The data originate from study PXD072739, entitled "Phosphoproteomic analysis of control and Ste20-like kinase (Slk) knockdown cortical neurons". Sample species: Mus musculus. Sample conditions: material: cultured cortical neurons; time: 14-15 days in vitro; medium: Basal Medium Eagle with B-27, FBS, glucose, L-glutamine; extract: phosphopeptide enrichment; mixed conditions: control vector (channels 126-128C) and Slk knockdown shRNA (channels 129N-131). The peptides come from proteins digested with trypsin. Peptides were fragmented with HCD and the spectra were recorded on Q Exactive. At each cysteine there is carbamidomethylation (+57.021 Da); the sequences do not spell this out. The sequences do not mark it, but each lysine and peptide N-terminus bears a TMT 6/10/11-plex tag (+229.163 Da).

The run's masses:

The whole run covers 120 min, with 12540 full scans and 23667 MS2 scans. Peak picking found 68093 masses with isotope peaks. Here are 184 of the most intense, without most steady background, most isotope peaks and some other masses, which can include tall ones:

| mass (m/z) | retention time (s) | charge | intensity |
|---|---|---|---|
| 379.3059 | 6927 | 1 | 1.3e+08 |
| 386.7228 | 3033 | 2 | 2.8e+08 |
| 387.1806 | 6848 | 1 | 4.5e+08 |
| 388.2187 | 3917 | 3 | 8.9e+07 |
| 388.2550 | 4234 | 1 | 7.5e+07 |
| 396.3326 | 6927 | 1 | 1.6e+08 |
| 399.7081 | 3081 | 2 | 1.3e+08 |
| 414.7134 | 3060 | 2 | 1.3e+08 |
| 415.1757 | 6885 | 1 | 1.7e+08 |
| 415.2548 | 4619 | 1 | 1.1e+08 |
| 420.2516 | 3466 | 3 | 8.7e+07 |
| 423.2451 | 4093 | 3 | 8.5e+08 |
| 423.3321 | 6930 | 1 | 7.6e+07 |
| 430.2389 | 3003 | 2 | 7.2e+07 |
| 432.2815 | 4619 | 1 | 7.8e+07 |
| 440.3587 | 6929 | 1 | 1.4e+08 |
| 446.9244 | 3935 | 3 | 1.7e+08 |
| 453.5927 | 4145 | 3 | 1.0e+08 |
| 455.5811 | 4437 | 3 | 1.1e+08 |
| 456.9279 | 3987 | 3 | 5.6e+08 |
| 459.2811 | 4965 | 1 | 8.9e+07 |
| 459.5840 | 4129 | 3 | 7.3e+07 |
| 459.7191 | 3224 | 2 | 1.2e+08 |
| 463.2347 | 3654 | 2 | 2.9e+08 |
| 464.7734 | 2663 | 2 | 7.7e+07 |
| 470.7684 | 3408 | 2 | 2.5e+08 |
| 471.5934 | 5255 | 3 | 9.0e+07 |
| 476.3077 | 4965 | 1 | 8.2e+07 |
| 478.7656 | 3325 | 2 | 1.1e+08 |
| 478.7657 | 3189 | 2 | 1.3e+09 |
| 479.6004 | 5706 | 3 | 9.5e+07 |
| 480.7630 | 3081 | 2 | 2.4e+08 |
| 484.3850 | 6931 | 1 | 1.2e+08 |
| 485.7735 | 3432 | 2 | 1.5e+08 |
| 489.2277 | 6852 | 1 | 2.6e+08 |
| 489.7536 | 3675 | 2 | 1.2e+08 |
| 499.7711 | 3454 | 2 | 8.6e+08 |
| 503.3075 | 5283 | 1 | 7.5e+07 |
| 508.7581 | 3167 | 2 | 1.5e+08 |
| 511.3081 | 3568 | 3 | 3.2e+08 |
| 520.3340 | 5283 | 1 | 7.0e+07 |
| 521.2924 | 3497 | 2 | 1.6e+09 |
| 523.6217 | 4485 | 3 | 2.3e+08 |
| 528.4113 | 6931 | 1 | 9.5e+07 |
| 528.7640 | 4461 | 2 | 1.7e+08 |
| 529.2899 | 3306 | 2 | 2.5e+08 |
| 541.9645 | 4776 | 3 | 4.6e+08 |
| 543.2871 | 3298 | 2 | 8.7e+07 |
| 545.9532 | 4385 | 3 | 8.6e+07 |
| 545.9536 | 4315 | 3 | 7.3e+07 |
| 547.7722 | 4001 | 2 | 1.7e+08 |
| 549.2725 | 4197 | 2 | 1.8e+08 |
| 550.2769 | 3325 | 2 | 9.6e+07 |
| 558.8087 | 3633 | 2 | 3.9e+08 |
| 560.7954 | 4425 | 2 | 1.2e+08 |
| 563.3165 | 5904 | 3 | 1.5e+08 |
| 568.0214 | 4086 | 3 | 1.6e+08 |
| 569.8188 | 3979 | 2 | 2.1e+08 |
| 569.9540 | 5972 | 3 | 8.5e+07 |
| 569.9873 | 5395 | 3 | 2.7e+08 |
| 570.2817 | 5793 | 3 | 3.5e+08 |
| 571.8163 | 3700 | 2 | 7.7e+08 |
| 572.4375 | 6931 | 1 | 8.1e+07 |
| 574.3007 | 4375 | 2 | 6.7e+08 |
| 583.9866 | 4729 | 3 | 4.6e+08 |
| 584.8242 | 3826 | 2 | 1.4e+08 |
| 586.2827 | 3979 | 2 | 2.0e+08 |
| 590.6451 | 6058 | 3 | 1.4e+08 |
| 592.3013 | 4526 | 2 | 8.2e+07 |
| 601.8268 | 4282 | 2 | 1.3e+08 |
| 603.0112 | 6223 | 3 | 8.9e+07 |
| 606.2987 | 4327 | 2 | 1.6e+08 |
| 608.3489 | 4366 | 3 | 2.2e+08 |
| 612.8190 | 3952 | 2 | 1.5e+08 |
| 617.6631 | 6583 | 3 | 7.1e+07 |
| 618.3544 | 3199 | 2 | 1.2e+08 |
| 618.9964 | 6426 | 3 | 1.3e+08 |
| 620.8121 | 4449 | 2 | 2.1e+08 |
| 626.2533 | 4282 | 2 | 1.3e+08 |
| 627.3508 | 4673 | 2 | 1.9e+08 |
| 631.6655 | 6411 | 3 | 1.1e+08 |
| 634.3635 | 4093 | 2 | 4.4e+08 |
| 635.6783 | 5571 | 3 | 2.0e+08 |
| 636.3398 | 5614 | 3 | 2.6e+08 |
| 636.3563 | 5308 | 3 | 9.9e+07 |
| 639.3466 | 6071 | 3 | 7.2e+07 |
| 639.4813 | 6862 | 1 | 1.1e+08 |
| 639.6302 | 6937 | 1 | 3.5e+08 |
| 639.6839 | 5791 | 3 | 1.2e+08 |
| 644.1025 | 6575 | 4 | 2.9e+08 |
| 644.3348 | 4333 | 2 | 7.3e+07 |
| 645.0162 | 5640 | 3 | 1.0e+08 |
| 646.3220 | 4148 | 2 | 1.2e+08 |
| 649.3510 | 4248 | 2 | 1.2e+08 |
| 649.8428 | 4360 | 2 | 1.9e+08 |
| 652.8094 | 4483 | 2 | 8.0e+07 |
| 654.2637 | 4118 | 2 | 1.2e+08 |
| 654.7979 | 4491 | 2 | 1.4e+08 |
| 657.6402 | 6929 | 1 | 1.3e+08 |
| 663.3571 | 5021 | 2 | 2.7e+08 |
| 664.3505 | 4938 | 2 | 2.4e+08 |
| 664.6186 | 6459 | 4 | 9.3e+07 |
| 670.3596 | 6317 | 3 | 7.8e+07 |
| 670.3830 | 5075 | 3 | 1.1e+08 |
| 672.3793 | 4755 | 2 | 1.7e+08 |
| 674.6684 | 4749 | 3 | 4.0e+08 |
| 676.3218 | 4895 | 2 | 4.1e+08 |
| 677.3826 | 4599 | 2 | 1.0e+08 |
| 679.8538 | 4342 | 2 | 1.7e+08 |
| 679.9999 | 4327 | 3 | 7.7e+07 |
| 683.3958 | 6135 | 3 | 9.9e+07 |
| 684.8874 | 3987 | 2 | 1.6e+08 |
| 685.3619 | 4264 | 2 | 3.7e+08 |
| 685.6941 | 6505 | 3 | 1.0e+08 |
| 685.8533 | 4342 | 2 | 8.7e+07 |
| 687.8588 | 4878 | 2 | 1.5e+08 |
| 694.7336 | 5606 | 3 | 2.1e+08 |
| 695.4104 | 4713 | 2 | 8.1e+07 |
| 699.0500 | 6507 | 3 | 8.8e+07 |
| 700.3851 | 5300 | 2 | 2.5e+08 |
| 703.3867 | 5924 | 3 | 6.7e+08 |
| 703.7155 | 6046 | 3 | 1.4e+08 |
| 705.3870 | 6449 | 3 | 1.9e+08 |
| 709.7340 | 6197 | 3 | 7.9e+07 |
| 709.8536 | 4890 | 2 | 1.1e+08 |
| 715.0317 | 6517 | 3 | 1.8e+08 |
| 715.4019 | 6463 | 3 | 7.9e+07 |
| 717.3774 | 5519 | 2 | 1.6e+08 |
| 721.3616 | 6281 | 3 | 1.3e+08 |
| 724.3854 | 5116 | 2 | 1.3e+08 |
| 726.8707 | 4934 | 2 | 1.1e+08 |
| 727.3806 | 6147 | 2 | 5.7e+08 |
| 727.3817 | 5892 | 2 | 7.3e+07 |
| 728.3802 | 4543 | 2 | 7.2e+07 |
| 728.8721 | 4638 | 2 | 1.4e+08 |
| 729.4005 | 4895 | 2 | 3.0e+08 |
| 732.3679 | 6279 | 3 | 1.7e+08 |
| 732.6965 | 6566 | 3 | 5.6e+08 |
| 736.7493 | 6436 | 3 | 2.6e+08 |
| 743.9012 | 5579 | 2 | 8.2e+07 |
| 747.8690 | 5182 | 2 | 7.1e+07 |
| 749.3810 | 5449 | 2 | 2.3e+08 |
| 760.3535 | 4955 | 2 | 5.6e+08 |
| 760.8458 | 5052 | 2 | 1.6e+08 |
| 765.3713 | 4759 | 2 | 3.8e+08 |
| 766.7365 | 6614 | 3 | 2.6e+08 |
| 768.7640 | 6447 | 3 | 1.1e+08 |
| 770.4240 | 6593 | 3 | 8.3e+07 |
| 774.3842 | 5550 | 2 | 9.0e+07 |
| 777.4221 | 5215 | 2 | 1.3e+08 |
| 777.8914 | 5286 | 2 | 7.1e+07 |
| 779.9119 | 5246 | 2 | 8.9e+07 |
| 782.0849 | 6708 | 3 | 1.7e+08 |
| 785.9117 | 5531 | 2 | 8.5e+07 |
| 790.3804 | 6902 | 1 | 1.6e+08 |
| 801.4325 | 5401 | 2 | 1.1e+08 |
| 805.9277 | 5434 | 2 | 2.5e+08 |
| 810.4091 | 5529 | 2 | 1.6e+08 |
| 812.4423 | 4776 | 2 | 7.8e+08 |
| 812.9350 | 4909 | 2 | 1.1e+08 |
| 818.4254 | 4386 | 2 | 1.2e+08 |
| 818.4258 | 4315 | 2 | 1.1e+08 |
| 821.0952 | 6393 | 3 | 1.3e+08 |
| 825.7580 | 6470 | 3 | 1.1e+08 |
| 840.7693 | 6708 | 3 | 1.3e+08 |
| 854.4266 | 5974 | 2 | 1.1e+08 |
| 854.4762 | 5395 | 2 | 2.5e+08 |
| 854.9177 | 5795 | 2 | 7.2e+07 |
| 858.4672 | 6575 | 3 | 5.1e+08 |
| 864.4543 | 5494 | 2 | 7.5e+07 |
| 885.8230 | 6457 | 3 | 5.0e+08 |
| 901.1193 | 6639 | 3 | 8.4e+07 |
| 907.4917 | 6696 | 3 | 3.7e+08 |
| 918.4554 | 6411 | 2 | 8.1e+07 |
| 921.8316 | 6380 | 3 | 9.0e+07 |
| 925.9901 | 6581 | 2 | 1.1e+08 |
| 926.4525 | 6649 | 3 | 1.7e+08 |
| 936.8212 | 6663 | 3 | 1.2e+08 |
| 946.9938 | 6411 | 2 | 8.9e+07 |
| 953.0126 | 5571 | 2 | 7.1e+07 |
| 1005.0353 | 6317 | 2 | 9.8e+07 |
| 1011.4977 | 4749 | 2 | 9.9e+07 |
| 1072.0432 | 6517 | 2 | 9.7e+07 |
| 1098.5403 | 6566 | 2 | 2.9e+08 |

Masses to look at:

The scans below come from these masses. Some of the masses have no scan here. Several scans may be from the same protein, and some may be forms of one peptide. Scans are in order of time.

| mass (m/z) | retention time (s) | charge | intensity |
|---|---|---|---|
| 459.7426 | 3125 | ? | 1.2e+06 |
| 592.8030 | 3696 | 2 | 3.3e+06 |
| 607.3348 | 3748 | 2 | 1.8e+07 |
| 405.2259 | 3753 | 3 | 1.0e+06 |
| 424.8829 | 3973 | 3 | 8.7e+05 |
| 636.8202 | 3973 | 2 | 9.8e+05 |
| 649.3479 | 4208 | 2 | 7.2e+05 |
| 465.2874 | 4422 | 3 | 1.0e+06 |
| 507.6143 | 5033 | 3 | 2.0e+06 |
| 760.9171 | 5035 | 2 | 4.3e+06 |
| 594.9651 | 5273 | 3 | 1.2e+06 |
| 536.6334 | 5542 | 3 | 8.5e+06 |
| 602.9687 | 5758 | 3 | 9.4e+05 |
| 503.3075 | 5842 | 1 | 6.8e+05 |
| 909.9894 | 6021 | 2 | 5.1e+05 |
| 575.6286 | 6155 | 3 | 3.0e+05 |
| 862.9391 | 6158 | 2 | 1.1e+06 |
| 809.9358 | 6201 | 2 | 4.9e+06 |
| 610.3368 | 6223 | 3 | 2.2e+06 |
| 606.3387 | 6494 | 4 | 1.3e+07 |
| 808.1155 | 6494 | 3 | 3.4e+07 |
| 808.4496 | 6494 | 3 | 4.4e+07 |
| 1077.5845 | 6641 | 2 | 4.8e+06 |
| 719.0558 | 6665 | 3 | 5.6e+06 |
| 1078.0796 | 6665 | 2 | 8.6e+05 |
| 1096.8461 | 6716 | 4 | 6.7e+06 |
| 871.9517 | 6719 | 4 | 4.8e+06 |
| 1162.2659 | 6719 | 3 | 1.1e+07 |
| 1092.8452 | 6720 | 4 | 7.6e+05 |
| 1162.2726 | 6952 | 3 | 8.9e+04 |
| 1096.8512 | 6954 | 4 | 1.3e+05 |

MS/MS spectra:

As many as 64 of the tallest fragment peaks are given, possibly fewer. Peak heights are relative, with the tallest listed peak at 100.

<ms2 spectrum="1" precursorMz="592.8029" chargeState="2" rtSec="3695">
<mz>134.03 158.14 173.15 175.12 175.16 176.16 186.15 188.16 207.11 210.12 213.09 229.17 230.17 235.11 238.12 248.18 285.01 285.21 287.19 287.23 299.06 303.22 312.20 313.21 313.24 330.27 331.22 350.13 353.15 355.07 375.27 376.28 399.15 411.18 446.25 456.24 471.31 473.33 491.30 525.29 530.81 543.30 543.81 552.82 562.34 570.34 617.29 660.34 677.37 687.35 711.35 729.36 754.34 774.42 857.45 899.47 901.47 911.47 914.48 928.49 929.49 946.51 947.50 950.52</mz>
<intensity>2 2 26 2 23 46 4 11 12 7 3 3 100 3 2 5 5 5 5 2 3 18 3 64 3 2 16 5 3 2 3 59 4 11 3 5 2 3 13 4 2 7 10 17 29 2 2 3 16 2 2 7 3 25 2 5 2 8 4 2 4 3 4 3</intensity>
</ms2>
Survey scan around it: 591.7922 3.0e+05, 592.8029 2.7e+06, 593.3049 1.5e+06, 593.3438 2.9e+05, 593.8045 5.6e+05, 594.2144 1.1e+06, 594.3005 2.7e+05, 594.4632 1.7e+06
Ranked matches: unidentified

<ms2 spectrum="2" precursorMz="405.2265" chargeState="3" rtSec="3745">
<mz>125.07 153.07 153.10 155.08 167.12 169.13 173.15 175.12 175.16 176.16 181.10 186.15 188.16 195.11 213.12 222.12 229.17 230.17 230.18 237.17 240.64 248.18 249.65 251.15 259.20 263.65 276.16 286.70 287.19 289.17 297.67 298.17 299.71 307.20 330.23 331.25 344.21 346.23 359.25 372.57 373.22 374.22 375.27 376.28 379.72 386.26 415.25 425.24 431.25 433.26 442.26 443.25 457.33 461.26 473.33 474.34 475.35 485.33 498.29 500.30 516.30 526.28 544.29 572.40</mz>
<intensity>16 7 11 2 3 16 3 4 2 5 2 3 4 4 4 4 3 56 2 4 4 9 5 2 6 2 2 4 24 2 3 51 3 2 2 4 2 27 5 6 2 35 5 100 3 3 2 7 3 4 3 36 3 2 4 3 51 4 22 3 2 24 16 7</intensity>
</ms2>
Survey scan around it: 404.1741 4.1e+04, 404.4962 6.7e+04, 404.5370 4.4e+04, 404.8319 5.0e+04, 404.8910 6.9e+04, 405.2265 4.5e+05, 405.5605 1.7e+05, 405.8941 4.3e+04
Ranked matches:
1. GSST(+79.97)PVK	leaning
2. GSS(+79.97)TPVK	doubtful
Too few site-determining ions to place the modification firmly.
Fragment ions (top candidate): 230.17 = cleaved tag, 259.20 = a1, 286.70 = y3²⁺, 287.19 = b1, 346.23 = a2, 359.25 = y1-NH3, 372.57 = p-H3PO4³⁺, 374.22 = b2, 376.28 = y1, 415.25 = y6-H3PO4²⁺, 433.26 = a3, 443.25 = b3-H2O, 457.33 = y2-H2O, 461.26 = b3, 475.35 = y2, 544.29 = b4-H3PO4, 572.40 = y3

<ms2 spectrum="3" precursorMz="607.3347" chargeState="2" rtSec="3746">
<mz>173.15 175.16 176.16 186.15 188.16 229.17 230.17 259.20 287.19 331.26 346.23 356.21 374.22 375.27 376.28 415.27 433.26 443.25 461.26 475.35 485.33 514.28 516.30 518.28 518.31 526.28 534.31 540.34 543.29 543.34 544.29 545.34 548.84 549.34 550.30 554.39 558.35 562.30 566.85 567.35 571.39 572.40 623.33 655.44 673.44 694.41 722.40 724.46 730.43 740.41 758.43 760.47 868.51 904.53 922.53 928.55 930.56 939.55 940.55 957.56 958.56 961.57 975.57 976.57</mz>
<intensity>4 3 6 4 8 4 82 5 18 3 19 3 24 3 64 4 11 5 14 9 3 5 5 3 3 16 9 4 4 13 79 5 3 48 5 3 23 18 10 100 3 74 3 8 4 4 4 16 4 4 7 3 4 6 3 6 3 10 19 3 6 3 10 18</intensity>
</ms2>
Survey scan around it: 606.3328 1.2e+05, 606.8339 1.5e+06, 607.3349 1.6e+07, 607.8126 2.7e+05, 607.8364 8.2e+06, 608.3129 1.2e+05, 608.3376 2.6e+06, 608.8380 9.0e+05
Ranked matches:
1. GSST(+79.97)PVK	fairly confident
Fragment ions: 230.17 = cleaved tag, 259.20 = a1, 287.19 = b1, 346.23 = a2, 356.21 = b2-H2O, 374.22 = b2, 376.28 = y1, 433.26 = a3, 443.25 = b3-H2O, 461.26 = b3, 475.35 = y2, 544.29 = b4-H3PO4, 554.39 = y3-H2O, 558.35 = p-H3PO4²⁺, 572.40 = y3, 655.44 = y4-H3PO4, 740.41 = b6-H3PO4

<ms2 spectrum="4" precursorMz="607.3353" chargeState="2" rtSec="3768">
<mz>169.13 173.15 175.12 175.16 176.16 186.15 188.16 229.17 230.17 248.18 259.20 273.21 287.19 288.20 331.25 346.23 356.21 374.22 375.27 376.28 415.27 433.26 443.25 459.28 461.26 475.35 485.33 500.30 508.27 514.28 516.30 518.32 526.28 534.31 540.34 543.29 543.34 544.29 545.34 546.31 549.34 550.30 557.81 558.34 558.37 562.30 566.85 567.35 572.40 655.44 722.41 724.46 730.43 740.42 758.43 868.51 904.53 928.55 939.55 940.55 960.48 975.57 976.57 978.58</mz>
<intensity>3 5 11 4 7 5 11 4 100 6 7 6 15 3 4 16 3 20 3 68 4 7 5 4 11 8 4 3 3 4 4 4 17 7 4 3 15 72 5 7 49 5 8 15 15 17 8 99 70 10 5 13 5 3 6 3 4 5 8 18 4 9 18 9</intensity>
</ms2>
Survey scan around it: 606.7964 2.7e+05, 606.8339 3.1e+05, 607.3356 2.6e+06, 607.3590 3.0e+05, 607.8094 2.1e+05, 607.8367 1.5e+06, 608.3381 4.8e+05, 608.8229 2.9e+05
Same precursor as scan 3 and at about the same time. The peaks in common include that scan's b1, b2, b3, y1, y2 and y3.
Ranked matches:
1. GSST(+79.97)PVK	confident
Fragment ions: 230.17 = cleaved tag, 259.20 = a1, 287.19 = b1, 346.23 = a2, 356.21 = b2-H2O, 374.22 = b2, 376.28 = y1, 433.26 = a3, 443.25 = b3-H2O, 461.26 = b3, 475.35 = y2, 544.29 = b4-H3PO4, 558.34 = p-H3PO4²⁺, 572.40 = y3, 655.44 = y4-H3PO4, 740.42 = b6-H3PO4

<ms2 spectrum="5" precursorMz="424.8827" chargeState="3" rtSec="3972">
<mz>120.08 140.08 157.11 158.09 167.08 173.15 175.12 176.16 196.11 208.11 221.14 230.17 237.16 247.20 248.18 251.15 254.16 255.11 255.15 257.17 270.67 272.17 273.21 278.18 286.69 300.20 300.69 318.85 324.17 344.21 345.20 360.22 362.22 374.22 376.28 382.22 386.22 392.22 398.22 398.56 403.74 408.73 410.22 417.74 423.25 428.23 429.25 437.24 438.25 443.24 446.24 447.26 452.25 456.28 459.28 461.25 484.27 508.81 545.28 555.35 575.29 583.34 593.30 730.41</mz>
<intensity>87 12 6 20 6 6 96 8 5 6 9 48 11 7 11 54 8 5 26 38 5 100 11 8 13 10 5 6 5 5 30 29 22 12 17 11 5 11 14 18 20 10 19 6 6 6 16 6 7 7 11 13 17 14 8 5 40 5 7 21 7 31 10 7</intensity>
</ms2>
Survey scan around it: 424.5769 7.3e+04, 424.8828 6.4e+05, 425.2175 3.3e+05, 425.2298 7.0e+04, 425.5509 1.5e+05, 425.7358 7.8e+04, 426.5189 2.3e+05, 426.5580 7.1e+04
Ranked matches:
1. DRVFSS(+79.97)PR	fairly confident
Fragment ions: 120.08 = imm F, 157.11 = y1-H2O, 158.09 = y1-NH3, 175.12 = y1, 230.17 = cleaved tag, 251.15 = b2²⁺, 254.16 = y2-H2O, 255.15 = y2-NH3, 272.17 = y2, 300.69 = b3²⁺, 345.20 = b1, 374.22 = b4²⁺, 392.22 = p-H3PO4³⁺, 408.73 = b5-H2O²⁺, 417.74 = b5²⁺, 428.23 = y4-H3PO4, 452.25 = b6-H3PO4²⁺, 484.27 = b2-NH3, 575.29 = y5-H3PO4, 583.34 = b3-NH3, 730.41 = b4-NH3

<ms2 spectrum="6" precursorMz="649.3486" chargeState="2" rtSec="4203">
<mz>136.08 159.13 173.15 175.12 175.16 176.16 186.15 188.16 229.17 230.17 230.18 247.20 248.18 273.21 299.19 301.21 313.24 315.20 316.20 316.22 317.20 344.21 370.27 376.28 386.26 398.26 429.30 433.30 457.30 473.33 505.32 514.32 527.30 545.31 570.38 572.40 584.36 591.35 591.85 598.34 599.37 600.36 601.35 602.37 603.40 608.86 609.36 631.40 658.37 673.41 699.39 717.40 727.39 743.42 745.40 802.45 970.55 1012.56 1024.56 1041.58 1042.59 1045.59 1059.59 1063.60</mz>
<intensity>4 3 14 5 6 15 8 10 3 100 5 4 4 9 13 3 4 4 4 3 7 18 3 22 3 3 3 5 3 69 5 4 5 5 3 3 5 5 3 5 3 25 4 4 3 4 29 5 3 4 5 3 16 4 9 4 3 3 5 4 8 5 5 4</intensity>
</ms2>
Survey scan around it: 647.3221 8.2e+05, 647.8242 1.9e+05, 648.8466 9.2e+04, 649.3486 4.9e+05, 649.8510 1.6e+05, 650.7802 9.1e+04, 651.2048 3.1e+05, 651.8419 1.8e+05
Ranked matches:
1. S(+79.97)VEAEPK	fairly confident
Fragment ions: 230.17 = cleaved tag, 376.28 = y1, 398.26 = b2-H3PO4, 473.33 = y2, 527.30 = b3-H3PO4, 584.36 = y3-H2O, 598.34 = b4-H3PO4, 600.36 = p-H3PO4²⁺, 602.37 = y3, 673.41 = y4, 727.39 = b5-H3PO4, 802.45 = y5

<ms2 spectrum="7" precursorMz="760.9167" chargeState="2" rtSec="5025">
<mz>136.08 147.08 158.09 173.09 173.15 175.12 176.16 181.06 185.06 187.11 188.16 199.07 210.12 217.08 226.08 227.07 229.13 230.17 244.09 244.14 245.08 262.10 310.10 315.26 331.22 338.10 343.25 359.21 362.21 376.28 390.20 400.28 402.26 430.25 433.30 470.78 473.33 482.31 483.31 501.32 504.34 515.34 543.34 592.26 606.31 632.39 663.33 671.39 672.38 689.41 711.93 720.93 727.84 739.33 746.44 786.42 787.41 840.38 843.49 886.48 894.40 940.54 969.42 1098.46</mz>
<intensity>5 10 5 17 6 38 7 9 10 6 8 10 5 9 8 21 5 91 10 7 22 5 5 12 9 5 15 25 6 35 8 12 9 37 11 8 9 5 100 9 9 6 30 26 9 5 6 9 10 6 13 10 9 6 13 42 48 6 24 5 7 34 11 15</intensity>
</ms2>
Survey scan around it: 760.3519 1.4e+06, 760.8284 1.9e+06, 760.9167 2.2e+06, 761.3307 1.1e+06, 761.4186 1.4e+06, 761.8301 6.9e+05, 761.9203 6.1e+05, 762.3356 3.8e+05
Ranked matches:
1. LGT(+79.97)PPGGGAAGK	confident
Fragment ions: 230.17 = cleaved tag, 315.26 = a1, 343.25 = b1, 376.28 = y1, 400.28 = b2, 433.30 = y2, 470.78 = y9²⁺, 483.31 = b3-H3PO4, 504.34 = y3, 632.39 = y5, 689.41 = y6, 711.93 = p-H3PO4²⁺, 746.44 = y7, 843.49 = y8, 940.54 = y9

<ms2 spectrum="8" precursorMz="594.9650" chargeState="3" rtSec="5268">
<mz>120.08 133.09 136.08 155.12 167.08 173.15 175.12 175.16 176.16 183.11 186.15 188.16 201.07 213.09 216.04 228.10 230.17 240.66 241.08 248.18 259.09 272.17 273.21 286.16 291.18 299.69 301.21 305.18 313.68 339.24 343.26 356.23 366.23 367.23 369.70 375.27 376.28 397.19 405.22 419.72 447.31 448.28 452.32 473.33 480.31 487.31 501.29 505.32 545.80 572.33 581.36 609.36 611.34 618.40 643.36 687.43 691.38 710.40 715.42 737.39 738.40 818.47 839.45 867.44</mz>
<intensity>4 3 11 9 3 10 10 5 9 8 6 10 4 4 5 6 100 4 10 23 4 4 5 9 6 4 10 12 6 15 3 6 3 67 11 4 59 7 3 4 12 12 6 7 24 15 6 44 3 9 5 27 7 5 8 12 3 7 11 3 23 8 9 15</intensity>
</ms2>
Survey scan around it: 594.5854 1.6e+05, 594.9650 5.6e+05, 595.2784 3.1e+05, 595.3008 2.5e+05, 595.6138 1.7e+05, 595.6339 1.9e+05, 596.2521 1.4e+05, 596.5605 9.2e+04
Ranked matches:
1. HLEEEMS(+79.97)LEK	confident
Fragment ions: 230.17 = cleaved tag, 240.66 = b2²⁺, 241.08 = internal-EE-H2O, 259.09 = internal-EE, 305.18 = b3²⁺, 339.24 = a1, 367.23 = b1, 369.70 = b4²⁺, 376.28 = y1, 452.32 = a2, 480.31 = b2, 487.31 = y2-H2O, 505.32 = y2, 581.36 = a3, 609.36 = b3, 618.40 = y3, 687.43 = y4-H3PO4, 710.40 = a4, 738.40 = b4, 818.47 = y5-H3PO4, 839.45 = a5, 867.44 = b5

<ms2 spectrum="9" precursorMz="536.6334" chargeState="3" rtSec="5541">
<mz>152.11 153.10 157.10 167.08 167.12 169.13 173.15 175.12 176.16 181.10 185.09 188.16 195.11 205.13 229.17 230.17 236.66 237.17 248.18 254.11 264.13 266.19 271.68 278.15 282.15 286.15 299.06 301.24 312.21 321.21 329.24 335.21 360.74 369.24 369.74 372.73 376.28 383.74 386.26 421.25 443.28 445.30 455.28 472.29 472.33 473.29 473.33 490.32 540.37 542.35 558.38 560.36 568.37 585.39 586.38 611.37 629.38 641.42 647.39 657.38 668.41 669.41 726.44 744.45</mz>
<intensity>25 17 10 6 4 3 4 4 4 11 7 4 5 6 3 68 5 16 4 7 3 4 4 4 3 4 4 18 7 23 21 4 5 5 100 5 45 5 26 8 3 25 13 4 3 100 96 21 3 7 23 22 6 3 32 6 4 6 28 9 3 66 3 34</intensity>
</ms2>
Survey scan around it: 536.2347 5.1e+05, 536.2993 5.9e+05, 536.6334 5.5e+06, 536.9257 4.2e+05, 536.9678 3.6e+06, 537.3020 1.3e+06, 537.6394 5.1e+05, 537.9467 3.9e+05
Ranked matches:
1. VGSLT(+79.97)PPSSPK	confident
Fragment ions: 157.10 = internal-PS-CO, 167.08 = internal-PS-H2O, 167.12 = internal-PP-CO, 185.09 = internal-PS, 195.11 = internal-PP, 230.17 = cleaved tag, 237.17 = y2²⁺, 264.13 = internal-PPS-H2O, 271.68 = y3-H2O²⁺, 282.15 = internal-PPS, 301.24 = a1, 329.24 = b1, 372.73 = y5²⁺, 376.28 = y1, 386.26 = b2, 421.25 = y6²⁺, 445.30 = a3, 455.28 = b3-H2O, 473.29 = b3, 473.33 = y2, 542.35 = y3-H2O, 558.38 = a4, 560.36 = y3, 568.37 = b4-H2O, 586.38 = b4, 629.38 = y4-H2O, 647.39 = y4, 669.41 = b5-H3PO4, 726.44 = y5-H2O, 744.45 = y5

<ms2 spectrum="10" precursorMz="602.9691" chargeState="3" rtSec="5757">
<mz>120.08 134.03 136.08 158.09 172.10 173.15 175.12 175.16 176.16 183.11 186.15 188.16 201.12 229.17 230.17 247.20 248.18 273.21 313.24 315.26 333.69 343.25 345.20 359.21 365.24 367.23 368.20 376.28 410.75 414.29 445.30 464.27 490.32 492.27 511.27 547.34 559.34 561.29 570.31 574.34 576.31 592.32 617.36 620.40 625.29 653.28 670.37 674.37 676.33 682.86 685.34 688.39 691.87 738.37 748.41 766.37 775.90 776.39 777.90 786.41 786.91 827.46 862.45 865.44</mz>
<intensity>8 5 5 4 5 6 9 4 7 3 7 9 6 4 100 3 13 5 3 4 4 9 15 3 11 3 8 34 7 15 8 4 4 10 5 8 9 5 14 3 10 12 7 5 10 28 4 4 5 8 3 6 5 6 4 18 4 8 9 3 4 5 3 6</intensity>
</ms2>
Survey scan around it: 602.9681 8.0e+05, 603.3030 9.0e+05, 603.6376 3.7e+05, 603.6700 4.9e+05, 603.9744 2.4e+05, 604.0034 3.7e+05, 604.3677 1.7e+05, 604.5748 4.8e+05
Ranked matches:
1. LAHDS(+79.97)LEDLEVTR	confident
Fragment ions: 158.09 = y1-NH3, 175.12 = y1, 230.17 = cleaved tag, 315.26 = a1, 333.69 = b4²⁺, 343.25 = b1, 368.20 = b5-H3PO4²⁺, 414.29 = b2, 570.31 = p-H3PO4³⁺, 617.36 = y5, 766.37 = b11²⁺

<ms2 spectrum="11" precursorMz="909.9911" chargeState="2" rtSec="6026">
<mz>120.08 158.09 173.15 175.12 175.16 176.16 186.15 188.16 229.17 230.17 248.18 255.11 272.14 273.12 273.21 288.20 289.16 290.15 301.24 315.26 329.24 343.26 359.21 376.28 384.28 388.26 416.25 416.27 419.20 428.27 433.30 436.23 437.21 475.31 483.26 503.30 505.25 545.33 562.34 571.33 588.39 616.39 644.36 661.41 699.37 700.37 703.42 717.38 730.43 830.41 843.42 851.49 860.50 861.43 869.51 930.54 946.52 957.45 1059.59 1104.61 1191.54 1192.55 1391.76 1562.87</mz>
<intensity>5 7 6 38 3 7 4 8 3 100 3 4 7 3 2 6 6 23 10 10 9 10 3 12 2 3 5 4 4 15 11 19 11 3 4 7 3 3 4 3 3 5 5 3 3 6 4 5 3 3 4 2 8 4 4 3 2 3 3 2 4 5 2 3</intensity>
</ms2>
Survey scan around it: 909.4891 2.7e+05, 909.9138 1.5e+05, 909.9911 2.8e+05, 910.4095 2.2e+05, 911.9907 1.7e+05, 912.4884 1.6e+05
Ranked matches:
1. VSSLSSS(+79.97)LSVEGK with an M+1 precursor	tentative
2. VSSLSSSLS(+79.97)VEGK with an M+1 precursor	doubtful
3. VSSLSS(+79.97)SLSVEGK with an M+1 precursor	doubtful
Too few site-determining ions to place the modification firmly.
Fragment ions (top candidate): 230.17 = cleaved tag, 301.24 = a1, 329.24 = b1, 376.28 = y1, 416.27 = b2, 433.30 = y2, 475.31 = a3, 503.30 = b3, 562.34 = y3, 588.39 = a4, 616.39 = b4, 661.41 = y4, 703.42 = b5, 730.43 = y5-H2O, 860.50 = p-H3PO4²⁺, 930.54 = y7-H3PO4, 957.45 = b7, 1059.59 = b9-H3PO4, 1104.61 = y9-H3PO4, 1391.76 = y12-H3PO4

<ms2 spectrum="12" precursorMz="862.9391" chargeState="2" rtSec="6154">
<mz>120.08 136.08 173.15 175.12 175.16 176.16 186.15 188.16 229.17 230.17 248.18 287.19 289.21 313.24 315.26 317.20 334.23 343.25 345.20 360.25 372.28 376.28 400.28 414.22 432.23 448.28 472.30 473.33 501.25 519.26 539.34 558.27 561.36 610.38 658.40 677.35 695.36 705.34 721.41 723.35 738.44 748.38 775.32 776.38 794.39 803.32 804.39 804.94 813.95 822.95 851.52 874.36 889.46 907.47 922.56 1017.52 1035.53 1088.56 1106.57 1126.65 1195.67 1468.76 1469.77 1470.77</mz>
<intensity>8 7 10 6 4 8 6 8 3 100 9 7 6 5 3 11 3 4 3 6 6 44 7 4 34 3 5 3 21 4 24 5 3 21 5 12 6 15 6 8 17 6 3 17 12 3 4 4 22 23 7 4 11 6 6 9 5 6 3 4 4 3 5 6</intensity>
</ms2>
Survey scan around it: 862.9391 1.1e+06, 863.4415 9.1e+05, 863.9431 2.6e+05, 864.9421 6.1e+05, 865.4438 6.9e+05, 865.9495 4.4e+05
Ranked matches:
1. SDS(+79.97)GFAIQAYK	confident
Fragment ions: 120.08 = imm F, 136.08 = imm Y, 230.17 = cleaved tag, 289.21 = a1, 317.20 = b1, 376.28 = y1, 414.22 = b2-H2O, 432.23 = b2, 501.25 = b3-H3PO4, 539.34 = y2, 558.27 = b4-H3PO4, 610.38 = y3, 705.34 = b5-H3PO4, 721.41 = y4-NH3, 738.44 = y4, 775.32 = a5, 776.38 = b6-H3PO4, 803.32 = b5, 813.95 = p-H3PO4²⁺, 851.52 = y5, 874.36 = b6, 889.46 = b7-H3PO4, 922.56 = y6, 1017.52 = b8-H3PO4, 1088.56 = b9-H3PO4, 1126.65 = y8, 1195.67 = y9-H3PO4

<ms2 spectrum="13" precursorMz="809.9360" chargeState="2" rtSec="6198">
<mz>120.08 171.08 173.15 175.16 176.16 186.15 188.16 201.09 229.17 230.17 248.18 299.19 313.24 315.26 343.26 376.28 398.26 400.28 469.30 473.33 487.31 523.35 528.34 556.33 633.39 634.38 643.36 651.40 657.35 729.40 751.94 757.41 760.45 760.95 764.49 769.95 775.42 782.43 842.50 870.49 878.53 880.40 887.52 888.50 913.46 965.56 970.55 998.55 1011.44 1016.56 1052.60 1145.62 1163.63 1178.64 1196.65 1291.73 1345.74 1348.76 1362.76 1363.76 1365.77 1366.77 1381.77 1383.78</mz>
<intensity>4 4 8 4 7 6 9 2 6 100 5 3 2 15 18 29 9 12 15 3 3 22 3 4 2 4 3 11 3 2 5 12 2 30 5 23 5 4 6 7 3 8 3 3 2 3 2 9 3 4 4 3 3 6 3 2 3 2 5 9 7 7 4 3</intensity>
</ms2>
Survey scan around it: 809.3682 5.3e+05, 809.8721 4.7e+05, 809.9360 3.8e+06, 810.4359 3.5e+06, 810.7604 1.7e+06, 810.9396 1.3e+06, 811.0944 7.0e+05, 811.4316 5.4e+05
Ranked matches:
1. LGS(+79.97)SSNLQFK	leaning
2. LGSS(+79.97)SNLQFK	doubtful
Too few site-determining ions to place the modification firmly.
Fragment ions (top candidate): 120.08 = imm F, 230.17 = cleaved tag, 315.26 = a1, 343.26 = b1, 376.28 = y1, 400.28 = b2, 469.30 = b3-H3PO4, 523.35 = y2, 556.33 = b4-H3PO4, 633.39 = y3-H2O, 634.38 = y3-NH3, 643.36 = b5-H3PO4, 651.40 = y3, 757.41 = b6-H3PO4, 760.95 = p-H3PO4²⁺, 764.49 = y4, 870.49 = b7-H3PO4, 878.53 = y5, 965.56 = y6, 998.55 = b8-H3PO4, 1052.60 = y7, 1145.62 = b9-H3PO4, 1178.64 = y9-H3PO4

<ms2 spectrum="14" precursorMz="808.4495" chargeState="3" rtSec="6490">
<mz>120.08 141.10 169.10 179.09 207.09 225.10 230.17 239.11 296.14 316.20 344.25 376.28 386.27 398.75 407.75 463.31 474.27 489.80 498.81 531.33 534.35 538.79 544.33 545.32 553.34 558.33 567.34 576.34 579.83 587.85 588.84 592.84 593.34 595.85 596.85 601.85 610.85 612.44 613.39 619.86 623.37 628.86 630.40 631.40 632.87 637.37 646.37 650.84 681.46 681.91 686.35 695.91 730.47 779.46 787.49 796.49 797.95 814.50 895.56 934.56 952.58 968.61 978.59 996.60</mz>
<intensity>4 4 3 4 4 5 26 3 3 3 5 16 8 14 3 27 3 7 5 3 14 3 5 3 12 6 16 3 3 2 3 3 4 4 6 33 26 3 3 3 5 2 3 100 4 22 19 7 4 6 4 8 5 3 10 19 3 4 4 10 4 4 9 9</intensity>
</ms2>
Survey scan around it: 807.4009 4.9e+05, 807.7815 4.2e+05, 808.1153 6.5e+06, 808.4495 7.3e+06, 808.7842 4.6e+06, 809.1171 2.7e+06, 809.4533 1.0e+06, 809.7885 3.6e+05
Ranked matches:
1. RILSDVT(+79.97)HSAVFGVPASK with an M+1 precursor	tentative
2. RILS(+79.97)DVTHSAVFGVPASK with an M+1 precursor	tentative
Too few site-determining ions to place the modification firmly.
Fragment ions (top candidate): 120.08 = imm F, 141.10 = internal-PA-CO, 169.10 = internal-PA, 207.09 = internal-HS-H2O, 225.10 = internal-HS, 230.17 = cleaved tag, 296.14 = internal-HSA, 316.20 = y4²⁺, 376.28 = y1, 386.27 = b1, 398.75 = b5-H2O²⁺, 407.75 = b5²⁺, 463.31 = y2, 498.81 = b7-H3PO4²⁺, 534.35 = y3, 538.79 = b7-H2O²⁺, 567.34 = b8-H3PO4²⁺, 610.85 = b9-H3PO4²⁺, 612.44 = b3, 613.39 = y4-H2O, 631.40 = y4, 646.37 = b10-H3PO4²⁺, 650.84 = b9-H2O²⁺, 681.46 = b4-H2O, 686.35 = b10-H2O²⁺, 695.91 = b11-H3PO4²⁺, 730.47 = y5, 787.49 = y6, 796.49 = b5-H2O, 797.95 = b13-H3PO4²⁺, 814.50 = b5, 895.56 = b6-H2O, 934.56 = y7, 996.60 = b7-H3PO4

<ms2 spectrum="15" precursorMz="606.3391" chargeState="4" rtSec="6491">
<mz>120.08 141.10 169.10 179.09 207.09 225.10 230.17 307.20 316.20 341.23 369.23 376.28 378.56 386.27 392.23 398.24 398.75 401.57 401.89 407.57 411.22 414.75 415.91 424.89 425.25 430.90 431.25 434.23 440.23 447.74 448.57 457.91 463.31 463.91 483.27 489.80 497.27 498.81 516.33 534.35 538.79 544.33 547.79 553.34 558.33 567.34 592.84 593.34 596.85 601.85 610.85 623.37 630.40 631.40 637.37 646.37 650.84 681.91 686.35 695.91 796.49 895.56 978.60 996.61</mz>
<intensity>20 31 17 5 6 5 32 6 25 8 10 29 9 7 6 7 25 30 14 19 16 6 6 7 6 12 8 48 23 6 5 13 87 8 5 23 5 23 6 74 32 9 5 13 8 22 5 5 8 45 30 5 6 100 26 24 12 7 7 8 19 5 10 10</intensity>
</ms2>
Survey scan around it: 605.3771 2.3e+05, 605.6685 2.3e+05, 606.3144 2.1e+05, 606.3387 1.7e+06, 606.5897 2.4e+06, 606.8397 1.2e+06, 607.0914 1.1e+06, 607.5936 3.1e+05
Ranked matches:
1. RILS(+79.97)DVTHSAVFGVPASK	confident
Fragment ions: 120.08 = imm F, 141.10 = internal-PA-CO, 169.10 = internal-PA, 207.09 = internal-HS-H2O, 225.10 = internal-HS, 230.17 = cleaved tag, 307.20 = y4-H2O²⁺, 316.20 = y4²⁺, 341.23 = b4-H3PO4²⁺, 376.28 = y1, 386.27 = b1, 398.75 = b5-H3PO4²⁺, 411.22 = b8³⁺, 440.23 = b9³⁺, 447.74 = b5²⁺, 463.31 = y2, 463.91 = b10³⁺, 497.27 = b6²⁺, 498.81 = b7-H3PO4²⁺, 516.33 = y3-H2O, 534.35 = y3, 538.79 = b7-H2O²⁺, 547.79 = b7²⁺, 567.34 = b8-H3PO4²⁺, 610.85 = b9-H3PO4²⁺, 631.40 = y4, 646.37 = b10-H3PO4²⁺, 650.84 = b9-H2O²⁺, 686.35 = b10-H2O²⁺, 695.91 = b11-H3PO4²⁺, 796.49 = b5-H3PO4, 895.56 = b6-H3PO4, 996.61 = b7-H3PO4

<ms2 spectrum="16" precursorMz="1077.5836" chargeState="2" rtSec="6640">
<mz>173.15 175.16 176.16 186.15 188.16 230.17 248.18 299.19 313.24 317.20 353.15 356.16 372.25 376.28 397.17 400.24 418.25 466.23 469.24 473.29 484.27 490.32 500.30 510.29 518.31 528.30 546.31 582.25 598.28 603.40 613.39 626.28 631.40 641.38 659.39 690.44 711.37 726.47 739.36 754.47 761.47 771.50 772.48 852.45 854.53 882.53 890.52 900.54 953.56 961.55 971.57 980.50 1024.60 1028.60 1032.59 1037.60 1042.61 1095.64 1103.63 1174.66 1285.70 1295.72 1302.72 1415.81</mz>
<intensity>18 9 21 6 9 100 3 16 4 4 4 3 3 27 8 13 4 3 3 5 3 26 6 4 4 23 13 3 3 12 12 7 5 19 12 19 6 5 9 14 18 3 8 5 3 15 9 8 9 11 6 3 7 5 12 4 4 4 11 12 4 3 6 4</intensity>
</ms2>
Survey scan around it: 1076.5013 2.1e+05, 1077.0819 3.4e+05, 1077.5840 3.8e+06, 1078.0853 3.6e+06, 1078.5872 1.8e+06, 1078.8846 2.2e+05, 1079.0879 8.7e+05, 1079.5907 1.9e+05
Ranked matches:
1. S(+79.97)TQLLQAAAAEASLNK	leaning
2. ST(+79.97)QLLQAAAAEASLNK	doubtful
Too few site-determining ions to place the modification firmly.
Fragment ions (top candidate): 230.17 = cleaved tag, 376.28 = y1, 397.17 = b1, 400.24 = b2-H3PO4, 473.29 = y2-NH3, 490.32 = y2, 528.30 = b3-H3PO4, 598.28 = a3, 603.40 = y3, 626.28 = b3, 641.38 = b4-H3PO4, 690.44 = y4, 711.37 = a4, 739.36 = b4, 754.47 = b5-H3PO4, 761.47 = y5, 852.45 = b5, 882.53 = b6-H3PO4, 890.52 = y6, 953.56 = b7-H3PO4, 961.55 = y7, 980.50 = b6, 1024.60 = b8-H3PO4, 1028.60 = p-H3PO4²⁺, 1032.59 = y8, 1095.64 = b9-H3PO4, 1103.63 = y9, 1174.66 = y10, 1285.70 = y11-NH3, 1295.72 = b11-H3PO4, 1302.72 = y11, 1415.81 = y12

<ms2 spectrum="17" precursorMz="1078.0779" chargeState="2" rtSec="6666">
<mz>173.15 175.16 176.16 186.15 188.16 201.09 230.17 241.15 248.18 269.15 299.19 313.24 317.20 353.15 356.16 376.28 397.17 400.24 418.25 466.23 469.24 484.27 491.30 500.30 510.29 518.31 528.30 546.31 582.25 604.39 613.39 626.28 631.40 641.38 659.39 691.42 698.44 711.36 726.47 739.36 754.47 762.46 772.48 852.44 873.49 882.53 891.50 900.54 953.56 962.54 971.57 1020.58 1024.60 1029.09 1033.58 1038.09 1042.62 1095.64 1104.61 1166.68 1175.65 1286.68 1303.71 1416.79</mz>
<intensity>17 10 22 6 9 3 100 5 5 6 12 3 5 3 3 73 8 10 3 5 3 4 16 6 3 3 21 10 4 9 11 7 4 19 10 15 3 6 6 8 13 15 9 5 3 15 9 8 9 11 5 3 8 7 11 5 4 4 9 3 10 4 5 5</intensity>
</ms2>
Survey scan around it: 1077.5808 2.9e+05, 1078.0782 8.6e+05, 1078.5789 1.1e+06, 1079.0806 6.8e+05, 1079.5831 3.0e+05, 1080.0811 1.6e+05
Ranked matches:
1. STQLLQAAAAEAS(+79.97)LN(+0.98)K	fairly confident
Fragment ions: 201.09 = internal-AE, 230.17 = cleaved tag, 317.20 = b1, 376.28 = y1, 400.24 = b2-H2O, 418.25 = b2, 491.30 = y2, 518.31 = a3, 528.30 = b3-H2O, 546.31 = b3, 604.39 = y3, 631.40 = a4, 641.38 = b4-H2O, 659.39 = b4, 754.47 = b5-H2O, 772.48 = b5, 873.49 = y6-H3PO4, 882.53 = b6-H2O, 900.54 = b6, 953.56 = b7-H2O, 971.57 = b7, 1024.60 = b8-H2O, 1029.09 = p-H3PO4²⁺, 1042.62 = b8, 1095.64 = b9-H2O, 1166.68 = b10-H2O

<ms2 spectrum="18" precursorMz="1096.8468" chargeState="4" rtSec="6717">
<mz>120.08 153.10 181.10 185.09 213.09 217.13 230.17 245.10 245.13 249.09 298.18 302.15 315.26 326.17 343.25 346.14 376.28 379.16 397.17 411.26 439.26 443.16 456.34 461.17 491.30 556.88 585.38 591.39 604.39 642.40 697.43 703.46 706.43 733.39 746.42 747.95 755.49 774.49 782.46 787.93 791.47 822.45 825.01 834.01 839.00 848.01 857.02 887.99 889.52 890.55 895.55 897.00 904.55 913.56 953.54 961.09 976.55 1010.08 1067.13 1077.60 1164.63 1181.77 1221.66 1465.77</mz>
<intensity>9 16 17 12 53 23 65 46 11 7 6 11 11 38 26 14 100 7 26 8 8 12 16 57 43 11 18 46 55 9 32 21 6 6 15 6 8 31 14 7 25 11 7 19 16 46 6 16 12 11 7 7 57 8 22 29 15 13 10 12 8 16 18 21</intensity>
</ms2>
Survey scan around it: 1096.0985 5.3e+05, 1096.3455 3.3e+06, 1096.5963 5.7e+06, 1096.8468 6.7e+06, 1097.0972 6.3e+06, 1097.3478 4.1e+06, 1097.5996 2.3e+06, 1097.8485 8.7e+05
Ranked matches:
1. LIEGLKS(+79.97)PDTSLLLPDLLPM(+15.99)TDPFGSTSDAVIDK with an M+2 precursor	confident
Fragment ions: 120.08 = imm F, 185.09 = internal-PD-CO, 213.09 = internal-PD, 217.13 = internal-PF-CO, 230.17 = cleaved tag, 245.10 = internal-PM(+15.99), 245.13 = internal-PF, 249.09 = internal-M(+15.99)T, 302.15 = internal-PFG, 315.26 = a1, 326.17 = internal-LPD, 343.25 = b1, 346.14 = internal-PM(+15.99)T, 376.28 = y1, 439.26 = internal-LLPD, 456.34 = b2, 461.17 = internal-PM(+15.99)TD, 491.30 = y2, 556.88 = b6²⁺, 585.38 = b3, 591.39 = b7-H3PO4²⁺, 604.39 = y3, 642.40 = b4, 697.43 = b9-H3PO4²⁺, 703.46 = y4, 733.39 = y12²⁺, 746.42 = b9²⁺, 747.95 = b10-H3PO4²⁺, 755.49 = b5, 774.49 = y5, 787.93 = b10-H2O²⁺, 791.47 = b11-H3PO4²⁺, 848.01 = b12-H3PO4²⁺, 887.99 = b12-H2O²⁺, 889.52 = y6, 897.00 = b12²⁺, 904.55 = b13-H3PO4²⁺, 953.54 = b13²⁺, 961.09 = b14-H3PO4²⁺, 976.55 = y7, 1010.08 = b14²⁺, 1067.13 = b16-H3PO4²⁺, 1077.60 = y8, 1164.63 = y9, 1181.77 = b7-H3PO4, 1221.66 = y10, 1465.77 = y12

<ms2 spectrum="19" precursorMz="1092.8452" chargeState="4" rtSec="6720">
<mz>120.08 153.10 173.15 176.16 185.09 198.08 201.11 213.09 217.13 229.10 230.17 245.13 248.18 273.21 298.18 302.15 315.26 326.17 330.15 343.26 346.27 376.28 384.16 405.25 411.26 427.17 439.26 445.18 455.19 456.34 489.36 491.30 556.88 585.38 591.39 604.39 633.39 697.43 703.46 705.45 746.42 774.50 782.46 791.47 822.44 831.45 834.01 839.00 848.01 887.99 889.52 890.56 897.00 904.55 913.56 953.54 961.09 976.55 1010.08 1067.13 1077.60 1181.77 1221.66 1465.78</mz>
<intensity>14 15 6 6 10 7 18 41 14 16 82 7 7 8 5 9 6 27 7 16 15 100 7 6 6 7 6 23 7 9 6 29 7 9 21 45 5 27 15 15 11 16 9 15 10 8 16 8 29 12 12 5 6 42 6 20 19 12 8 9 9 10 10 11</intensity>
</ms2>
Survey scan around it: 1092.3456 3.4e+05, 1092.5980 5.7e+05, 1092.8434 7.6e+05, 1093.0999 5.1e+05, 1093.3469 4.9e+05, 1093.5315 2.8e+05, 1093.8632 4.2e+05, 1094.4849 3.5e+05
Ranked matches:
1. LIEGLKS(+79.97)PDTSLLLPDLLPMTDPFGSTSDAVIDK with an M+2 precursor	confident
Fragment ions: 120.08 = imm F, 185.09 = internal-PD-CO, 201.11 = internal-PM-CO, 213.09 = internal-PD, 217.13 = internal-PF-CO, 229.10 = internal-PM, 230.17 = cleaved tag, 245.13 = internal-PF, 302.15 = internal-PFG, 315.26 = a1, 326.17 = internal-LPD, 330.15 = internal-PMT, 343.26 = b1, 376.28 = y1, 439.26 = internal-LLPD, 445.18 = internal-PMTD, 456.34 = b2, 491.30 = y2, 556.88 = b6²⁺, 585.38 = b3, 591.39 = b7-H3PO4²⁺, 604.39 = y3, 697.43 = b9-H3PO4²⁺, 703.46 = y4, 746.42 = b9²⁺, 774.50 = y5, 791.47 = b11-H3PO4²⁺, 831.45 = b11-H2O²⁺, 848.01 = b12-H3PO4²⁺, 887.99 = b12-H2O²⁺, 889.52 = y6, 897.00 = b12²⁺, 904.55 = b13-H3PO4²⁺, 953.54 = b13²⁺, 961.09 = b14-H3PO4²⁺, 976.55 = y7, 1010.08 = b14²⁺, 1067.13 = b16-H3PO4²⁺, 1077.60 = y8, 1181.77 = b7-H3PO4, 1221.66 = y10, 1465.78 = y12

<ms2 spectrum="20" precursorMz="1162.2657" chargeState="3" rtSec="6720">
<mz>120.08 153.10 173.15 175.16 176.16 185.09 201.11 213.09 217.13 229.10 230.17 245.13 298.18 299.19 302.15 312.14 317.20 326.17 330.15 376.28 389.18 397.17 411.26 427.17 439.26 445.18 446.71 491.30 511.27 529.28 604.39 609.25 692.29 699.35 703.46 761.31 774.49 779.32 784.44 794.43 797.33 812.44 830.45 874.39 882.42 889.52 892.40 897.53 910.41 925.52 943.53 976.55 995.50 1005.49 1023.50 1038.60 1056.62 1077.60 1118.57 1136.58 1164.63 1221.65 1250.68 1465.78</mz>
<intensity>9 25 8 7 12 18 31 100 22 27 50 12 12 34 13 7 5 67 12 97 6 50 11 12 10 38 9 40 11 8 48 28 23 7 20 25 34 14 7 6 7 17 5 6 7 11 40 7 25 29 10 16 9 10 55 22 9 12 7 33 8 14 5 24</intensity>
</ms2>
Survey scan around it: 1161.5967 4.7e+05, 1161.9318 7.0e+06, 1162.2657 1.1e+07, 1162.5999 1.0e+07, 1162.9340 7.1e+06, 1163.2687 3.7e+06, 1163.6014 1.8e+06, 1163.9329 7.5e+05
Ranked matches:
1. S(+79.97)PDTSLLLPDLLPMTDPFGSTSDAVIDK with an M+1 precursor	confident
Fragment ions: 120.08 = imm F, 185.09 = internal-PD-CO, 201.11 = internal-PM-CO, 213.09 = internal-PD, 217.13 = internal-PF-CO, 229.10 = internal-PM, 230.17 = cleaved tag, 245.13 = internal-PF, 302.15 = internal-PFG, 312.14 = internal-PMT-H2O, 326.17 = internal-LPD, 330.15 = internal-PMT, 376.28 = y1, 389.18 = internal-PFGS, 397.17 = b1, 439.26 = internal-LLPD, 445.18 = internal-PMTD, 491.30 = y2, 511.27 = b3-H3PO4, 604.39 = y3, 609.25 = b3, 692.29 = b4-H2O, 699.35 = b5-H3PO4, 703.46 = y4, 774.49 = y5, 779.32 = b5-H2O, 797.33 = b5, 812.44 = b6-H3PO4, 882.42 = a6, 889.52 = y6, 892.40 = b6-H2O, 910.41 = b6, 925.52 = b7-H3PO4, 976.55 = y7, 995.50 = a7, 1005.49 = b7-H2O, 1023.50 = b7, 1038.60 = b8-H3PO4, 1077.60 = y8, 1118.57 = b8-H2O, 1136.58 = b8, 1164.63 = y9, 1221.65 = y10, 1250.68 = b10-H3PO4, 1465.78 = y12

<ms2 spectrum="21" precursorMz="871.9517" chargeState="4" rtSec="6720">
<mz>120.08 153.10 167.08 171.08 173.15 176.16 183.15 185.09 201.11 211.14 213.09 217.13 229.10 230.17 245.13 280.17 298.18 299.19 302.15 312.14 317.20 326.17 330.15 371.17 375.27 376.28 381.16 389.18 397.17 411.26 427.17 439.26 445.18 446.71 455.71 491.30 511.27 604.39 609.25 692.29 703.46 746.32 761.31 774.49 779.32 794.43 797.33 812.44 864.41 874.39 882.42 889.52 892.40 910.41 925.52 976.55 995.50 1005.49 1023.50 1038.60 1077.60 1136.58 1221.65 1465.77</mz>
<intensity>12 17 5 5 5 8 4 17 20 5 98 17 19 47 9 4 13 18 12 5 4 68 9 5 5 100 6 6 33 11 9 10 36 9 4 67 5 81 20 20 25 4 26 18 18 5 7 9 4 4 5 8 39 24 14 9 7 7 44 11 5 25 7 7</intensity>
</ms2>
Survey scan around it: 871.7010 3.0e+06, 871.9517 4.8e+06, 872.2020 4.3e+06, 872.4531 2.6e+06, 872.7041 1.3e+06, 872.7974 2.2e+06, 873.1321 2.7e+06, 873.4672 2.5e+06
Ranked matches:
1. S(+79.97)PDTSLLLPDLLPMTDPFGSTSDAVIDK with an M+1 precursor	confident
Fragment ions: 120.08 = imm F, 183.15 = internal-LP-CO, 185.09 = internal-PD-CO, 201.11 = internal-PM-CO, 211.14 = internal-LP, 213.09 = internal-PD, 217.13 = internal-PF-CO, 229.10 = internal-PM, 230.17 = cleaved tag, 245.13 = internal-PF, 302.15 = internal-PFG, 312.14 = internal-PMT-H2O, 326.17 = internal-LPD, 330.15 = internal-PMT, 376.28 = y1, 389.18 = internal-PFGS, 397.17 = b1, 439.26 = internal-LLPD, 445.18 = internal-PMTD, 491.30 = y2, 511.27 = b3-H3PO4, 604.39 = y3, 609.25 = b3, 692.29 = b4-H2O, 703.46 = y4, 774.49 = y5, 779.32 = b5-H2O, 797.33 = b5, 812.44 = b6-H3PO4, 882.42 = a6, 889.52 = y6, 892.40 = b6-H2O, 910.41 = b6, 925.52 = b7-H3PO4, 976.55 = y7, 995.50 = a7, 1005.49 = b7-H2O, 1023.50 = b7, 1038.60 = b8-H3PO4, 1077.60 = y8, 1136.58 = b8, 1221.65 = y10, 1465.77 = y12

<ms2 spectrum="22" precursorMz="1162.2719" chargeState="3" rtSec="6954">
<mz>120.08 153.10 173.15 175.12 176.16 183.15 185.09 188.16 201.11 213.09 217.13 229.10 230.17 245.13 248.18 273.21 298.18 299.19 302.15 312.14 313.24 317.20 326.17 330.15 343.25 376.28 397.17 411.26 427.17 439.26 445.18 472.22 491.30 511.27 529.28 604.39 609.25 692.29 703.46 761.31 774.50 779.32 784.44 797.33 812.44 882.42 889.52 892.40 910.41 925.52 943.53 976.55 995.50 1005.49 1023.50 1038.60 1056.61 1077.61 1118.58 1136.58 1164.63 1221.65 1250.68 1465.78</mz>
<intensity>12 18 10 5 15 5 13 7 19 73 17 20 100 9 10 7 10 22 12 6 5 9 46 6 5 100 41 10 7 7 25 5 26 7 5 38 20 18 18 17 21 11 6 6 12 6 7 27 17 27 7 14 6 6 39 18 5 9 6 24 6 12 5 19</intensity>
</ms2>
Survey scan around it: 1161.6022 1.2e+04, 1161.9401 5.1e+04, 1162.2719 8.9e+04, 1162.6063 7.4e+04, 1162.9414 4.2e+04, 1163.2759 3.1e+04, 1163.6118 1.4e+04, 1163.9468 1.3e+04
Ranked matches:
1. S(+79.97)PDTSLLLPDLLPMTDPFGSTSDAVIDK with an M+1 precursor	fairly confident
Fragment ions: 120.08 = imm F, 185.09 = internal-PD-CO, 201.11 = internal-PM-CO, 213.09 = internal-PD, 217.13 = internal-PF-CO, 229.10 = internal-PM, 230.17 = cleaved tag, 245.13 = internal-PF, 302.15 = internal-PFG, 312.14 = internal-PMT-H2O, 326.17 = internal-LPD, 330.15 = internal-PMT, 376.28 = y1, 397.17 = b1, 439.26 = internal-LLPD, 445.18 = internal-PMTD, 491.30 = y2, 511.27 = b3-H3PO4, 604.39 = y3, 609.25 = b3, 692.29 = b4-H2O, 703.46 = y4, 774.50 = y5, 779.32 = b5-H2O, 797.33 = b5, 812.44 = b6-H3PO4, 882.42 = a6, 889.52 = y6, 892.40 = b6-H2O, 910.41 = b6, 925.52 = b7-H3PO4, 976.55 = y7, 995.50 = a7, 1005.49 = b7-H2O, 1023.50 = b7, 1038.60 = b8-H3PO4, 1077.61 = y8, 1118.58 = b8-H2O, 1136.58 = b8, 1164.63 = y9, 1221.65 = y10, 1250.68 = b10-H3PO4, 1465.78 = y12

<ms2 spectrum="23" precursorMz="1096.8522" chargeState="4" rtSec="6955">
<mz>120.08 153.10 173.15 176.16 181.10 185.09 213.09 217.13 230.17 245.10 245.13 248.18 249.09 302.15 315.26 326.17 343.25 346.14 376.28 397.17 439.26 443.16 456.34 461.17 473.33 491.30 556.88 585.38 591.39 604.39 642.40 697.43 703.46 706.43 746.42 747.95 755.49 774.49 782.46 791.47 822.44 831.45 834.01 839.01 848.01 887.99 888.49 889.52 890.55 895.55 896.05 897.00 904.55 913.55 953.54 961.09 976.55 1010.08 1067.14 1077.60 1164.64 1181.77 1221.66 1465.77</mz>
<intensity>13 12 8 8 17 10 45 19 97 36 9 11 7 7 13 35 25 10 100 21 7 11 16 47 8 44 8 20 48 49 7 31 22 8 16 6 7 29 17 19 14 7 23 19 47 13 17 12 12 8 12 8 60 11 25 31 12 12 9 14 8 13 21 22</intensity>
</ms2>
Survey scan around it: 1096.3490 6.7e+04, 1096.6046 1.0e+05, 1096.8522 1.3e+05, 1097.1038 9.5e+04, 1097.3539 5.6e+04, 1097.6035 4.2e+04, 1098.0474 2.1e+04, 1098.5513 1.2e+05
Ranked matches:
1. LIEGLKS(+79.97)PDTSLLLPDLLPM(+15.99)TDPFGSTSDAVIDK with an M+2 precursor	fairly confident
Fragment ions: 120.08 = imm F, 185.09 = internal-PD-CO, 213.09 = internal-PD, 217.13 = internal-PF-CO, 230.17 = cleaved tag, 245.10 = internal-PM(+15.99), 245.13 = internal-PF, 249.09 = internal-M(+15.99)T, 302.15 = internal-PFG, 315.26 = a1, 326.17 = internal-LPD, 343.25 = b1, 346.14 = internal-PM(+15.99)T, 376.28 = y1, 439.26 = internal-LLPD, 456.34 = b2, 461.17 = internal-PM(+15.99)TD, 491.30 = y2, 556.88 = b6²⁺, 585.38 = b3, 591.39 = b7-H3PO4²⁺, 604.39 = y3, 642.40 = b4, 697.43 = b9-H3PO4²⁺, 703.46 = y4, 746.42 = b9²⁺, 747.95 = b10-H3PO4²⁺, 755.49 = b5, 774.49 = y5, 791.47 = b11-H3PO4²⁺, 831.45 = b11-H2O²⁺, 848.01 = b12-H3PO4²⁺, 887.99 = b12-H2O²⁺, 888.49 = b12-NH3²⁺, 889.52 = y6, 897.00 = b12²⁺, 904.55 = b13-H3PO4²⁺, 953.54 = b13²⁺, 961.09 = b14-H3PO4²⁺, 976.55 = y7, 1010.08 = b14²⁺, 1067.14 = b16-H3PO4²⁺, 1077.60 = y8, 1164.64 = y9, 1181.77 = b7-H3PO4, 1221.66 = y10, 1465.77 = y12

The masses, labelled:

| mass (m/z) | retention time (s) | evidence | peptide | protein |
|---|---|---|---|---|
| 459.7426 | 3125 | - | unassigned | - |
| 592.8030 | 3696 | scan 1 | unassigned | - |
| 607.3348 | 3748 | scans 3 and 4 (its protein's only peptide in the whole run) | GSST(+79.97)PVK | Dctn6 (rests on one peptide) |
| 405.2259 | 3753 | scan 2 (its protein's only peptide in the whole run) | GSST(+79.97)PVK (site uncertain) | Dctn6 (rests on one peptide) |
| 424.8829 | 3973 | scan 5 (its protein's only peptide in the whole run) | DRVFSS(+79.97)PR | Kcnq2 (rests on one peptide) |
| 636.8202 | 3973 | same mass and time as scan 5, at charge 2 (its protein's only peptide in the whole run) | DRVFSS(+79.97)PR | Kcnq2 (rests on one peptide) |
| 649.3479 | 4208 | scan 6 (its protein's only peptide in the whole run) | S(+79.97)VEAEPK | Osbpl1a (rests on one peptide) |
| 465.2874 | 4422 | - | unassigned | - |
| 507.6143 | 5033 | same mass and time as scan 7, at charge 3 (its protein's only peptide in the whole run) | LGT(+79.97)PPGGGAAGK | Hcn1 (rests on one peptide) |
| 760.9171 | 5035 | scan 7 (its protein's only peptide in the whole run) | LGT(+79.97)PPGGGAAGK | Hcn1 (rests on one peptide) |
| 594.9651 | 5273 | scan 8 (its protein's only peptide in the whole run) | HLEEEMS(+79.97)LEK | Synj1 (rests on one peptide) |
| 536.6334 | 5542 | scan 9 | VGSLT(+79.97)PPSSPK | Aak1 |
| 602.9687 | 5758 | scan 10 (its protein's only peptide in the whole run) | LAHDS(+79.97)LEDLEVTR | Atp13a3 (rests on one peptide) |
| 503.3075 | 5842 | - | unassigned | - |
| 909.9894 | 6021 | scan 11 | VSSLSSS(+79.97)LSVEGK with an M+1 precursor (site uncertain) | Ahdc1 |
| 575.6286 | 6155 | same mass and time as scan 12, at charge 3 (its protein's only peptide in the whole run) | SDS(+79.97)GFAIQAYK | P33monox (rests on one peptide) |
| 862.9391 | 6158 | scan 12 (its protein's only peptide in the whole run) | SDS(+79.97)GFAIQAYK | P33monox (rests on one peptide) |
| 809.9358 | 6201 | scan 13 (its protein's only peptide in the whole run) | LGS(+79.97)SSNLQFK (site uncertain) | Dlg5 (rests on one peptide) |
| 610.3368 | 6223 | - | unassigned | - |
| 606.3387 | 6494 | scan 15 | RILS(+79.97)DVTHSAVFGVPASK | Aak1 |
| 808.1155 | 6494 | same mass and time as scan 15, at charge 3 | RILS(+79.97)DVTHSAVFGVPASK | Aak1 |
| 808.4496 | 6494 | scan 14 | RILSDVT(+79.97)HSAVFGVPASK with an M+1 precursor (site uncertain) | Aak1 |
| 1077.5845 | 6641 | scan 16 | S(+79.97)TQLLQAAAAEASLNK (site uncertain) | Aak1 |
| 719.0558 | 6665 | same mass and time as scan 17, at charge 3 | STQLLQAAAAEAS(+79.97)LN(+0.98)K | Aak1 |
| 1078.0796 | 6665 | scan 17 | STQLLQAAAAEAS(+79.97)LN(+0.98)K | Aak1 |
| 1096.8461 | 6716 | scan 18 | LIEGLKS(+79.97)PDTSLLLPDLLPM(+15.99)TDPFGSTSDAVIDK with an M+2 precursor | Aak1 |
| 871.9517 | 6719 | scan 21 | S(+79.97)PDTSLLLPDLLPMTDPFGSTSDAVIDK with an M+1 precursor | Aak1 |
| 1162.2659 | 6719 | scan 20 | S(+79.97)PDTSLLLPDLLPMTDPFGSTSDAVIDK with an M+1 precursor | Aak1 |
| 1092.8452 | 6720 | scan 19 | LIEGLKS(+79.97)PDTSLLLPDLLPMTDPFGSTSDAVIDK with an M+2 precursor | Aak1 |
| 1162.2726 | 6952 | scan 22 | S(+79.97)PDTSLLLPDLLPMTDPFGSTSDAVIDK with an M+1 precursor | Aak1 |
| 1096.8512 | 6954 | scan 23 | LIEGLKS(+79.97)PDTSLLLPDLLPM(+15.99)TDPFGSTSDAVIDK with an M+2 precursor | Aak1 |

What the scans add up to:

- Scans 9, 14, 15, 16, 17, 18, 19, 20, 21, 22 and 23: 5 peptides of AP2-associated protein kinase 1 (Aak1, Q3UHJ0). These scans cover residues 614-624, 632-665 and 789-822 of its 959 residues.